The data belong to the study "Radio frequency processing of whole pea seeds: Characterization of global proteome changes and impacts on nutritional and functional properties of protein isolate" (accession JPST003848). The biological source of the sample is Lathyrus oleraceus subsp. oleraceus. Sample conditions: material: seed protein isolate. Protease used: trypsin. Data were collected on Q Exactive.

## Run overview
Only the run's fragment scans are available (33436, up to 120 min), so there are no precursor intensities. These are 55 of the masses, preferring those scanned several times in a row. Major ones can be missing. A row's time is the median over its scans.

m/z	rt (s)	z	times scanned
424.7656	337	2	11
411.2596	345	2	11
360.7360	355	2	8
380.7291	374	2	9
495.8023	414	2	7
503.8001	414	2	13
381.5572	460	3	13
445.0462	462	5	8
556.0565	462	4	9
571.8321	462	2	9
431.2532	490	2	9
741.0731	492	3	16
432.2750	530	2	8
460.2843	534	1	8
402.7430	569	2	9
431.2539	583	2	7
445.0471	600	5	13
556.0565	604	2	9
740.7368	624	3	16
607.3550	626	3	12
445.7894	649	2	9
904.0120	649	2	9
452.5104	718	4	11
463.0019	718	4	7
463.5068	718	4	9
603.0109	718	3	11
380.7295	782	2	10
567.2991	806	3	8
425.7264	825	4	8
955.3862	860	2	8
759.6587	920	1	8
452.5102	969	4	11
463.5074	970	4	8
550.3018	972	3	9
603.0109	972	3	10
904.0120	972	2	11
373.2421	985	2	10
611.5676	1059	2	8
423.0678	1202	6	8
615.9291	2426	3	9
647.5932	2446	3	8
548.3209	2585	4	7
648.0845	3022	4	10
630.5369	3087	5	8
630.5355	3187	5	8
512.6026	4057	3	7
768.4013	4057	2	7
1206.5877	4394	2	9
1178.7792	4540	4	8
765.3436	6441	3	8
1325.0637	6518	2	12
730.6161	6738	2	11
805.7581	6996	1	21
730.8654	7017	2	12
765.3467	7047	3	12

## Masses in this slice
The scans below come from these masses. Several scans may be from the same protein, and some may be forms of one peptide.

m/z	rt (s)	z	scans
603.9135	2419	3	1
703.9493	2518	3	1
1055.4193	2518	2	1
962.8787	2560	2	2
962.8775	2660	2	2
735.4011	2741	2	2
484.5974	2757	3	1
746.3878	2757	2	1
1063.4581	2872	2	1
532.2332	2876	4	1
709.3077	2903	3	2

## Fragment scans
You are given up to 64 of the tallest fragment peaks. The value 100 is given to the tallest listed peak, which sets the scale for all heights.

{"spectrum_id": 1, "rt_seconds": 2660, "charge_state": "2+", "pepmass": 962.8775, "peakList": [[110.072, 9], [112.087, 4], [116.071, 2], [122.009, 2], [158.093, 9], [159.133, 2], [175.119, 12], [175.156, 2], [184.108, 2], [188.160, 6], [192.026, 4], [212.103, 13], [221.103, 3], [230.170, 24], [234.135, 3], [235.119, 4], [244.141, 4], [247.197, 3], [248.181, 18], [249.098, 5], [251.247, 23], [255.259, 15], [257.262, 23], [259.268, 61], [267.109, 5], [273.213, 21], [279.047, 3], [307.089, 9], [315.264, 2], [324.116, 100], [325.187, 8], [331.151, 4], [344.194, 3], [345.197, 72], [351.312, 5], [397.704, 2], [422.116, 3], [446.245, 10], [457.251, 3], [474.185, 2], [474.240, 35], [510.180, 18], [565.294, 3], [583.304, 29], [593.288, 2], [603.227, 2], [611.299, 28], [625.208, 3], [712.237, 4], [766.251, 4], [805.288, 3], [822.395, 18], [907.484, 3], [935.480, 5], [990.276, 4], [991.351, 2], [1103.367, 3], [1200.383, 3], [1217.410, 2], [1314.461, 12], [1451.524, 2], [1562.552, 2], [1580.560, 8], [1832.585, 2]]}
Leading candidate: [+229.1629]-DEHPNLC[+45.9877]ESDADC[+45.9877]R (confidence 90%)
Peaks accounted for:
m/z 110.072: immonium H
m/z 112.087: immonium R-NH3
m/z 158.093: y1-NH3
m/z 175.119: y1
m/z 184.108: int(PN-CO)
m/z 212.103: int(PN)
m/z 230.170: intact tag
m/z 235.119: int(HP)
m/z 249.098: int(EH-H2O)
m/z 267.109: int(EH)
m/z 279.047: int(C[+45.9877]E)
m/z 307.089: y2-NH3
m/z 324.116: y2
m/z 325.187: int(PNL)
m/z 345.197: b1
m/z 422.116: y3-NH3
m/z 446.245: a2
m/z 474.185: int(PNLC[+45.9877])
m/z 474.240: b2
m/z 510.180: y4
m/z 583.304: a3
m/z 593.288: b3-H2O
m/z 603.227: int(PNLC[+45.9877]E)
m/z 611.299: b3
m/z 625.208: y5
m/z 712.237: y6
m/z 822.395: b5
m/z 907.484: a6
m/z 935.480: b6
m/z 990.276: y8
m/z 1103.367: y9
m/z 1200.383: y10-NH3
m/z 1217.410: y10
m/z 1314.461: y11
m/z 1451.524: y12
m/z 1562.552: y13-H2O
m/z 1580.560: y13

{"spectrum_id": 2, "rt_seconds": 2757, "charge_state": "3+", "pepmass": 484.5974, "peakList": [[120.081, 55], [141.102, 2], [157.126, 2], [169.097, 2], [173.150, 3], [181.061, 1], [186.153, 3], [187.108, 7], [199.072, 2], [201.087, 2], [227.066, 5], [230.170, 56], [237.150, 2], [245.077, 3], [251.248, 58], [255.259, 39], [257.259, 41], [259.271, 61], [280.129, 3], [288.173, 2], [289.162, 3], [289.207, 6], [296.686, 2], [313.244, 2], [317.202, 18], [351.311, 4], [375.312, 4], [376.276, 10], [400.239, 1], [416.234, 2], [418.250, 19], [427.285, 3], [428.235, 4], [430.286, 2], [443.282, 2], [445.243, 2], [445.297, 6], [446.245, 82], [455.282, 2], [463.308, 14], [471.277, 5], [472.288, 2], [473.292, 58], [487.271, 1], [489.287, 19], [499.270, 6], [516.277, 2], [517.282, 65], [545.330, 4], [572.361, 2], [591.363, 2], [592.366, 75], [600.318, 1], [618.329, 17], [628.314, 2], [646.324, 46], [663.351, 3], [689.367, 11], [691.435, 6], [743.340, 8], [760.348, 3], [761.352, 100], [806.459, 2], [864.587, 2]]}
Leading candidate: (tmt)-SEAEDVFS(-h2o)K(tmt) (confidence 80%); or another sequence or form (confidence 20%)
Peaks accounted for:
m/z 120.081: immonium F
m/z 201.087: int(EA)
m/z 227.066: int(ED-H2O)
m/z 230.170: intact tag
m/z 245.077: int(ED)
m/z 288.173: y3-NH3++
m/z 289.207: a1
m/z 296.686: y3++
m/z 317.202: b1
m/z 376.276: y1
m/z 418.250: a2
m/z 427.285: y2-H2O
m/z 428.235: b2-H2O
m/z 445.297: y2
m/z 446.245: b2
m/z 489.287: a3
m/z 499.270: b3-H2O
m/z 517.282: b3
m/z 592.366: y3
m/z 618.329: a4
m/z 628.314: b4-H2O
m/z 646.324: b4
m/z 691.435: y4
m/z 743.340: b5-H2O
m/z 761.352: b5
m/z 806.459: y5

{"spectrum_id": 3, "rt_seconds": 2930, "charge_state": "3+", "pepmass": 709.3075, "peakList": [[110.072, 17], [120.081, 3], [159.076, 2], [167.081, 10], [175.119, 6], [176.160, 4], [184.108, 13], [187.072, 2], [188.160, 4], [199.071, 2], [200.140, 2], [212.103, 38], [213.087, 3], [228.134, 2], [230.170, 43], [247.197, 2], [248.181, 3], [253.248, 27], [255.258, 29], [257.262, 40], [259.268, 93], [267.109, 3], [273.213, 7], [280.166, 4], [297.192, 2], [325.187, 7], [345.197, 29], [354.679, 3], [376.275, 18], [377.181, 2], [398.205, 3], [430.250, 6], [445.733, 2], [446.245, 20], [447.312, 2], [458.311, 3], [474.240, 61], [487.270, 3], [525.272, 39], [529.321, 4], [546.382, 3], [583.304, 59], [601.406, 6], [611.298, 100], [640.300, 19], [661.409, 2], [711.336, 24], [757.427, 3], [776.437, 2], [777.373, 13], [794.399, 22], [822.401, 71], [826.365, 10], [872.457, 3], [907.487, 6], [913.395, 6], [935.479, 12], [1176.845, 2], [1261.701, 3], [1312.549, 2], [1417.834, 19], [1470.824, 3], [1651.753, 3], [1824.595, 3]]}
Leading candidate: [+229.1629]-DEHPNLC[+45.9877]ESDADC[+45.9877]K[+229.1629] (confidence 90%)
Peaks accounted for:
m/z 110.072: immonium H
m/z 159.076: int(DA-CO)
m/z 184.108: int(PN-CO)
m/z 187.072: int(DA)
m/z 200.140: int(NL-CO)
m/z 212.103: int(PN)
m/z 228.134: int(NL)
m/z 230.170: intact tag
m/z 267.109: int(EH)
m/z 325.187: int(PNL)
m/z 345.197: b1
m/z 354.679: b4++
m/z 376.275: y1
m/z 446.245: a2
m/z 474.240: b2
m/z 525.272: y2
m/z 583.304: a3
m/z 611.298: b3
m/z 640.300: y3
m/z 711.336: y4
m/z 794.399: a5
m/z 822.401: b5
m/z 826.365: y5
m/z 907.487: a6
m/z 913.395: y6
m/z 935.479: b6

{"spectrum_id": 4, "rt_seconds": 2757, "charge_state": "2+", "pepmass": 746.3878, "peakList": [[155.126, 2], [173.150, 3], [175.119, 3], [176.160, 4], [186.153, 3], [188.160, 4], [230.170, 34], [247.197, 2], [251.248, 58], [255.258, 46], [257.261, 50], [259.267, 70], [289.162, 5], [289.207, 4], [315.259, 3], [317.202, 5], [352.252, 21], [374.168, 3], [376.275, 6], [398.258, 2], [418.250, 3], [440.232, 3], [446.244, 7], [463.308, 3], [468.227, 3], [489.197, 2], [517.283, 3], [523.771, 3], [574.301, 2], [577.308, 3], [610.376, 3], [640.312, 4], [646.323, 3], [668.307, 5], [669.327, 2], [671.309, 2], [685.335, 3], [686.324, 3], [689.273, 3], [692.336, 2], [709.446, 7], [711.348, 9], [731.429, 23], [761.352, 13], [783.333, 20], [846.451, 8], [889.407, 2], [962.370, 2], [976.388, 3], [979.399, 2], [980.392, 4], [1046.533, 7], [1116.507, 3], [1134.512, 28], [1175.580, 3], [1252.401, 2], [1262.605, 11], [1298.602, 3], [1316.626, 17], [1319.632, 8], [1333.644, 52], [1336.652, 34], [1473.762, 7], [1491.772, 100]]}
Leading candidate: (tmt)-SEAEDVFSK(tmt) with a sodium ion in place of a proton (+21.982 Da) (unlocalised) (confidence 40%); or another sequence or form (confidence 60%)
Peaks accounted for:
m/z 230.170: intact tag
m/z 289.207: a1
m/z 317.202: b1
m/z 376.275: y1
m/z 418.250: a2
m/z 446.244: b2
m/z 463.308: y2
m/z 517.283: b3
m/z 523.771: y7++
m/z 610.376: y3
m/z 646.323: b4
m/z 709.446: y4
m/z 783.333: b5
m/z 846.451: y5
m/z 1046.533: y7
m/z 1116.507: b8
m/z 1175.580: y8
m/z 1491.772: prec

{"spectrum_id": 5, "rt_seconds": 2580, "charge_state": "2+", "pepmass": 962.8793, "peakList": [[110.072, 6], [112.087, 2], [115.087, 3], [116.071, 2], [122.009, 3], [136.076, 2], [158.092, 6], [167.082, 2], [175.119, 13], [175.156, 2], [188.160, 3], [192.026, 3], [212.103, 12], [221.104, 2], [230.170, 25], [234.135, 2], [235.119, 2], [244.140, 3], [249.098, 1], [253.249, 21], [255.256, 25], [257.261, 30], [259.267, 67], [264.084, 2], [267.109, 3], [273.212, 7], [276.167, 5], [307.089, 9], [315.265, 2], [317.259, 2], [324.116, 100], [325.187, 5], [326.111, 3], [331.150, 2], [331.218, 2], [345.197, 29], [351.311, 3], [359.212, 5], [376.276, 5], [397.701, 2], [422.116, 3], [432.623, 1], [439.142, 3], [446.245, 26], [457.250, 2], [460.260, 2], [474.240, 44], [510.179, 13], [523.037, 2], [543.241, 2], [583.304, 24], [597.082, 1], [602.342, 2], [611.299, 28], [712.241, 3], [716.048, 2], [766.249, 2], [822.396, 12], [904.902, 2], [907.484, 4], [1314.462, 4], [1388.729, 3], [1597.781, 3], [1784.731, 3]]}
The same precursor as scan 1. Shared peaks include that scan's b2, b3, b5, y1, y2, y4, y6 and y11.
Leading candidate: [+229.1629]-DEHPNLC[+45.9877]ESDADC[+45.9877]R (confidence 90%)
Peaks accounted for:
m/z 110.072: immonium H
m/z 112.087: immonium R-NH3
m/z 158.092: y1-NH3
m/z 175.119: y1
m/z 212.103: int(PN)
m/z 230.170: intact tag
m/z 235.119: int(HP)
m/z 249.098: int(EH-H2O)
m/z 267.109: int(EH)
m/z 307.089: y2-NH3
m/z 324.116: y2
m/z 325.187: int(PNL)
m/z 345.197: b1
m/z 422.116: y3-NH3
m/z 439.142: y3
m/z 446.245: a2
m/z 474.240: b2
m/z 510.179: y4
m/z 583.304: a3
m/z 611.299: b3
m/z 712.241: y6
m/z 822.396: b5
m/z 1314.462: y11

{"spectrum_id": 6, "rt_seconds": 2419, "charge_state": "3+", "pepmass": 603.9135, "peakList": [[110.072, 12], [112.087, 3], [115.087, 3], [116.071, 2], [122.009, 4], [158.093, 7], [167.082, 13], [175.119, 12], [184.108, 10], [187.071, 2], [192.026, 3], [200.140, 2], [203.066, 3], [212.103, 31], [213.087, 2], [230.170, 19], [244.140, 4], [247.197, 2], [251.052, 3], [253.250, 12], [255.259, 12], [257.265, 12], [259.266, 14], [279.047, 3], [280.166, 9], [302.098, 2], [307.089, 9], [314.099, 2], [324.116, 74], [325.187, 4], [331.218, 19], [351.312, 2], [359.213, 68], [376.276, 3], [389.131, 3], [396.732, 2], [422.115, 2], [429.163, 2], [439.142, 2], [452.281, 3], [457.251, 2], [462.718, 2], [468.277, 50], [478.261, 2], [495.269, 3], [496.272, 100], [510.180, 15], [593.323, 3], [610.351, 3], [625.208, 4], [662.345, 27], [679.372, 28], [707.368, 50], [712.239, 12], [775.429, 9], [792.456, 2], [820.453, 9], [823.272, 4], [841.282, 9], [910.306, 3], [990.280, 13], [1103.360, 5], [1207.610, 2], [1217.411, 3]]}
Against scan 1, this peptide measures about 115.02 Da lighter. Recurring here: that scan's y1, y2, y4, y5, y6, y8, y9 and y10. Moved by the same mass: scan 1's b2 to 359.213 (b1 here), b3 to 496.272 (b2 here), b5 to 707.368 (b4 here), b6 to 820.453 (b5 here).
Leading candidate: [+229.1629]-EHPNLC[+45.9877]ESDADC[+45.9877]R (confidence 90%)
Peaks accounted for:
m/z 110.072: immonium H
m/z 112.087: immonium R-NH3
m/z 158.093: y1-NH3
m/z 175.119: y1
m/z 184.108: int(PN-CO)
m/z 187.071: int(DA)
m/z 203.066: int(SD)
m/z 212.103: int(PN)
m/z 230.170: intact tag
m/z 251.052: int(C[+45.9877]E-CO)
m/z 279.047: int(C[+45.9877]E)
m/z 302.098: int(DAD)
m/z 307.089: y2-NH3
m/z 324.116: y2
m/z 325.187: int(PNL)
m/z 331.218: a1
m/z 359.213: b1
m/z 389.131: int(SDAD)
m/z 422.115: y3-NH3
m/z 439.142: y3
m/z 468.277: a2
m/z 478.261: b2-H2O
m/z 496.272: b2
m/z 510.180: y4
m/z 593.323: b3
m/z 625.208: y5
m/z 679.372: a4
m/z 707.368: b4
m/z 712.239: y6
m/z 792.456: a5
m/z 820.453: b5
m/z 823.272: y7-H2O
m/z 841.282: y7
m/z 990.280: y8
m/z 1103.360: y9
m/z 1217.411: y10

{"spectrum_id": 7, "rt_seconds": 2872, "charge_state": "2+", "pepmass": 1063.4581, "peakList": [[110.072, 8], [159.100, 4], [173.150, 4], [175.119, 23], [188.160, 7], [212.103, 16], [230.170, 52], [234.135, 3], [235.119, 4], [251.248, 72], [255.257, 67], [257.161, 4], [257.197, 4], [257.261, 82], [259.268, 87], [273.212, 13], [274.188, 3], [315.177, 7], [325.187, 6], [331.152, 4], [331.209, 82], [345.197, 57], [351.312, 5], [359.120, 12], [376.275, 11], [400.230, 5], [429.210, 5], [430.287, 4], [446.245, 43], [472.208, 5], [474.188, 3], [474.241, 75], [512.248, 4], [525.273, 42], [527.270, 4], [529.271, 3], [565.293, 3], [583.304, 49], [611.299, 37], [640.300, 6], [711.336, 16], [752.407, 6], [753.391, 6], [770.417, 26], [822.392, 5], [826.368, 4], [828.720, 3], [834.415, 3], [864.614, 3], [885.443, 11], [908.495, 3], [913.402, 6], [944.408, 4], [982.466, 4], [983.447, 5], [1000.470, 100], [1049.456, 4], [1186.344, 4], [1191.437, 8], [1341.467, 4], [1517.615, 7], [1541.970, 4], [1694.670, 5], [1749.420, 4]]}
Same neutral mass as scan 3, in a different charge state. The peaks in common include scan 3's b3, b5, y1, y2, y3, y4, y5 and y6.
Leading candidate: [+229.1629]-DEHPNLC[+45.9877]ESDADC[+45.9877]K[+229.1629] (confidence 90%)
Peaks accounted for:
m/z 110.072: immonium H
m/z 230.170: intact tag
m/z 325.187: int(PNL)
m/z 345.197: b1
m/z 376.275: y1
m/z 446.245: a2
m/z 474.241: b2
m/z 525.273: y2
m/z 583.304: a3
m/z 611.299: b3
m/z 640.300: y3
m/z 711.336: y4
m/z 822.392: b5
m/z 826.368: y5
m/z 913.402: y6
m/z 1191.437: y8

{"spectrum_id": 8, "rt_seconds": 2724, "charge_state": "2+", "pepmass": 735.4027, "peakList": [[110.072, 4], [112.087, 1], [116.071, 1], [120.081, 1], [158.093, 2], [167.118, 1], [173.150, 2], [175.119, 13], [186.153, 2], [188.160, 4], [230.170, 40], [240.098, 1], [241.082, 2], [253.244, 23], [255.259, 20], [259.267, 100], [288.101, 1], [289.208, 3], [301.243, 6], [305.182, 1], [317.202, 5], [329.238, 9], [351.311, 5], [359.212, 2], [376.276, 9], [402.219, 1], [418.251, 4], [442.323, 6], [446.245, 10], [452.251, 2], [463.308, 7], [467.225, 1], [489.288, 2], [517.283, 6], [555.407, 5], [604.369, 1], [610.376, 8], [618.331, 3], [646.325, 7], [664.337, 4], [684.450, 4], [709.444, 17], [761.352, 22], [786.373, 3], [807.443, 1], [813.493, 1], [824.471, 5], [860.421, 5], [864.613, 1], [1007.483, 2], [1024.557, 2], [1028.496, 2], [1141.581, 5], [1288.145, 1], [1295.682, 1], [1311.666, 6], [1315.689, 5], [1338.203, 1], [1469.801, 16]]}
Leading candidate: (tmt)-SEAEDVFSK(tmt) (confidence 99%)
Peaks accounted for:
m/z 120.081: immonium F
m/z 230.170: intact tag
m/z 289.208: a1
m/z 317.202: b1
m/z 376.276: y1
m/z 418.251: a2
m/z 446.245: b2
m/z 463.308: y2
m/z 489.288: a3
m/z 517.283: b3
m/z 610.376: y3
m/z 618.331: a4
m/z 646.325: b4
m/z 709.444: y4
m/z 761.352: b5
m/z 807.443: y5-NH3
m/z 824.471: y5
m/z 860.421: b6
m/z 1007.483: b7
m/z 1024.557: y7

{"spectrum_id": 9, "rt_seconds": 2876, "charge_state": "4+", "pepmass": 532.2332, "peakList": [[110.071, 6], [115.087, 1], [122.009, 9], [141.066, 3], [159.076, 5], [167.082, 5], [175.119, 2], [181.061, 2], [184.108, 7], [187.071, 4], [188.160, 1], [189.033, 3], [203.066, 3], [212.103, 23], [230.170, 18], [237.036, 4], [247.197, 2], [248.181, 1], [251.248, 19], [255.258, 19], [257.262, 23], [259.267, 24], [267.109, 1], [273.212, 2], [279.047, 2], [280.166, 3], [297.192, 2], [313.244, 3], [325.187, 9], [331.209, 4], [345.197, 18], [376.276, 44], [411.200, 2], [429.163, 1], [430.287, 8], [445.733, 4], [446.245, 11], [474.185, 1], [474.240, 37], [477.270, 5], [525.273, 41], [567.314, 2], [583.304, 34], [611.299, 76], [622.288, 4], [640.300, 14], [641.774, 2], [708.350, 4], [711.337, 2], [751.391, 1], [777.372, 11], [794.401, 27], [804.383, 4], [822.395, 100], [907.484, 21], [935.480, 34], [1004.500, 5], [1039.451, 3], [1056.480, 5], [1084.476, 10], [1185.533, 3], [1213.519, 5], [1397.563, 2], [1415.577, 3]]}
The same neutral mass as scan 7, at another charge and at about the same time. Recurring here: that scan's b1, b2, b3, b5, y1, y2, y3 and y4.
Leading candidate: [+229.1629]-DEHPNLC[+45.9877]ESDADC[+45.9877]K[+229.1629] (confidence 90%)
Peaks accounted for:
m/z 110.071: immonium H
m/z 159.076: int(DA-CO)
m/z 184.108: int(PN-CO)
m/z 187.071: int(DA)
m/z 203.066: int(SD)
m/z 212.103: int(PN)
m/z 230.170: intact tag
m/z 267.109: int(EH)
m/z 279.047: int(C[+45.9877]E)
m/z 325.187: int(PNL)
m/z 345.197: b1
m/z 376.276: y1
m/z 446.245: a2
m/z 474.185: int(PNLC[+45.9877])
m/z 474.240: b2
m/z 525.273: y2
m/z 583.304: a3
m/z 611.299: b3
m/z 622.288: y3-H2O
m/z 640.300: y3
m/z 641.774: b9-H2O++
m/z 708.350: b4
m/z 711.337: y4
m/z 794.401: a5
m/z 804.383: b5-H2O
m/z 822.395: b5
m/z 907.484: a6
m/z 935.480: b6
m/z 1056.480: a7
m/z 1084.476: b7
m/z 1213.519: b8
m/z 1397.563: b10-H2O
m/z 1415.577: b10

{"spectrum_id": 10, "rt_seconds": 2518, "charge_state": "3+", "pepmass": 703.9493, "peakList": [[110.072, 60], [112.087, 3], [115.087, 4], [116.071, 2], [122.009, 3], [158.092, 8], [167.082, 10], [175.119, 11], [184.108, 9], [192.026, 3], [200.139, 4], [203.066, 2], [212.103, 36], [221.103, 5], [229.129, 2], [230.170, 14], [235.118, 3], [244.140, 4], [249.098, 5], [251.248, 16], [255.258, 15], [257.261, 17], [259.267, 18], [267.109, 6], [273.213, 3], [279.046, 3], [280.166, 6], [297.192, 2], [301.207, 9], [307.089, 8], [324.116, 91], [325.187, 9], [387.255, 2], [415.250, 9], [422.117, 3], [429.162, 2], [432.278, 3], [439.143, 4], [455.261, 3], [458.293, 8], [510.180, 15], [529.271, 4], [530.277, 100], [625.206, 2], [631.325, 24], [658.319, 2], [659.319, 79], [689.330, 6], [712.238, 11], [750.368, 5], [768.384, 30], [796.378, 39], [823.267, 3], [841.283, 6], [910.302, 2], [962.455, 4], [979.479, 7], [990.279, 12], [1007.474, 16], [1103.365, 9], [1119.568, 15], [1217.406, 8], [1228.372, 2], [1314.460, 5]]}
Against scan 5, this peptide measures about 185.08 Da heavier. Shared peaks include that scan's y1, y2, y3, y4, y6 and y11. Moved by the same mass: scan 5's b1 to 530.277 (b3 here), b2 to 659.319 (b4 here), b3 to 796.378 (b5 here), b5 to 1007.474 (b7 here).
Leading candidate: [+229.1629]-ANDEHPNLC[+45.9877]ESDADC[+45.9877]R (confidence 90%)
Peaks accounted for:
m/z 110.072: immonium H
m/z 112.087: immonium R-NH3
m/z 158.092: y1-NH3
m/z 175.119: y1
m/z 184.108: int(PN-CO)
m/z 203.066: int(SD)
m/z 212.103: int(PN)
m/z 230.170: intact tag
m/z 235.118: int(HP)
m/z 249.098: int(EH-H2O)
m/z 267.109: int(EH)
m/z 273.213: a1
m/z 279.046: int(C[+45.9877]E)
m/z 301.207: b1
m/z 307.089: y2-NH3
m/z 324.116: y2
m/z 325.187: int(PNL)
m/z 387.255: a2
m/z 415.250: b2
m/z 422.117: y3-NH3
m/z 439.143: y3
m/z 510.180: y4
m/z 530.277: b3
m/z 625.206: y5
m/z 631.325: a4
m/z 659.319: b4
m/z 712.238: y6
m/z 768.384: a5
m/z 796.378: b5
m/z 823.267: y7-H2O
m/z 841.283: y7
m/z 979.479: a7
m/z 990.279: y8
m/z 1007.474: b7
m/z 1103.365: y9
m/z 1217.406: y10
m/z 1314.460: y11

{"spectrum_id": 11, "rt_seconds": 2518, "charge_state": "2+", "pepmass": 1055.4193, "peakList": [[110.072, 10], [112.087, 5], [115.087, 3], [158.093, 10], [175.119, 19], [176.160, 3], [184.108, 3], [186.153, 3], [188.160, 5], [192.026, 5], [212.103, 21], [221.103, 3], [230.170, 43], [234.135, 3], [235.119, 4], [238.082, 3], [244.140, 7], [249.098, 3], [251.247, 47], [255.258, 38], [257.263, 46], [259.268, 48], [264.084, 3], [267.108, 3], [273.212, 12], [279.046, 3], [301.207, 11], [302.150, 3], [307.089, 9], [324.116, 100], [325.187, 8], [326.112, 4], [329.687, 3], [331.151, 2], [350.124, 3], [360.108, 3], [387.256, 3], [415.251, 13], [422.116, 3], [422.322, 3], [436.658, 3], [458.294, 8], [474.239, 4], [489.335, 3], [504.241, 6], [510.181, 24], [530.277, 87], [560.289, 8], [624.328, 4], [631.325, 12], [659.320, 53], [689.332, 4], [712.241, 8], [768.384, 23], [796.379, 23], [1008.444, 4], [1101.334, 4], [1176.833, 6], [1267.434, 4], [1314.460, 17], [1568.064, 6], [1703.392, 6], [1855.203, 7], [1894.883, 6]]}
Same neutral mass as scan 10, in a different charge state and at about the same time. The peaks in common include that scan's b3, b4, b5, y1, y2, y4, y6 and y11.
Leading candidate: [+229.1629]-ANDEHPNLC[+45.9877]ESDADC[+45.9877]R (confidence 90%)
Peaks accounted for:
m/z 110.072: immonium H
m/z 112.087: immonium R-NH3
m/z 158.093: y1-NH3
m/z 175.119: y1
m/z 184.108: int(PN-CO)
m/z 212.103: int(PN)
m/z 230.170: intact tag
m/z 235.119: int(HP)
m/z 249.098: int(EH-H2O)
m/z 267.108: int(EH)
m/z 273.212: a1
m/z 279.046: int(C[+45.9877]E)
m/z 301.207: b1
m/z 307.089: y2-NH3
m/z 324.116: y2
m/z 325.187: int(PNL)
m/z 387.256: a2
m/z 415.251: b2
m/z 422.116: y3-NH3
m/z 510.181: y4
m/z 530.277: b3
m/z 631.325: a4
m/z 659.320: b4
m/z 712.241: y6
m/z 768.384: a5
m/z 796.379: b5
m/z 1314.460: y11

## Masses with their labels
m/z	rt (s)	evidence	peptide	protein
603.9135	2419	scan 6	[+229.1629]-EHPNLC[+45.9877]ESDADC[+45.9877]R	Albumin-1 D (P62929)
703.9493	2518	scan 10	[+229.1629]-ANDEHPNLC[+45.9877]ESDADC[+45.9877]R	Albumin-1 D (P62929)
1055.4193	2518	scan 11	[+229.1629]-ANDEHPNLC[+45.9877]ESDADC[+45.9877]R	Albumin-1 D (P62929)
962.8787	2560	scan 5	[+229.1629]-DEHPNLC[+45.9877]ESDADC[+45.9877]R	Albumin-1 D (P62929)
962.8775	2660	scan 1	[+229.1629]-DEHPNLC[+45.9877]ESDADC[+45.9877]R	Albumin-1 D (P62929)
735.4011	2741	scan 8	(tmt)-SEAEDVFSK(tmt)	a variant or close relative of Albumin-1 D (P62929)
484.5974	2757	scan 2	(tmt)-SEAEDVFS(-h2o)K(tmt) (uncertain)	a variant or close relative of Albumin-1 D (P62929), if the peptide is right
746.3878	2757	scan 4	(tmt)-SEAEDVFSK(tmt) and a sodium ion in place of a proton (+21.982 Da), position not fixed by the fragments (only a guess)	a variant or close relative of Albumin-1 D (P62929), if the peptide is right
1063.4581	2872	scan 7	[+229.1629]-DEHPNLC[+45.9877]ESDADC[+45.9877]K[+229.1629]	a variant or close relative of Albumin-1 D (P62929)
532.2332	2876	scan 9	[+229.1629]-DEHPNLC[+45.9877]ESDADC[+45.9877]K[+229.1629]	a variant or close relative of Albumin-1 D (P62929)
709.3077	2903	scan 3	[+229.1629]-DEHPNLC[+45.9877]ESDADC[+45.9877]K[+229.1629]	a variant or close relative of Albumin-1 D (P62929)

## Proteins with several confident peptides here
- Scans 1, 3, 5, 6, 7, 8, 9, 10 and 11: 5 peptides of Albumin-1 D (P62929) or of its close relatives. Scans 2 and 4 may belong here too.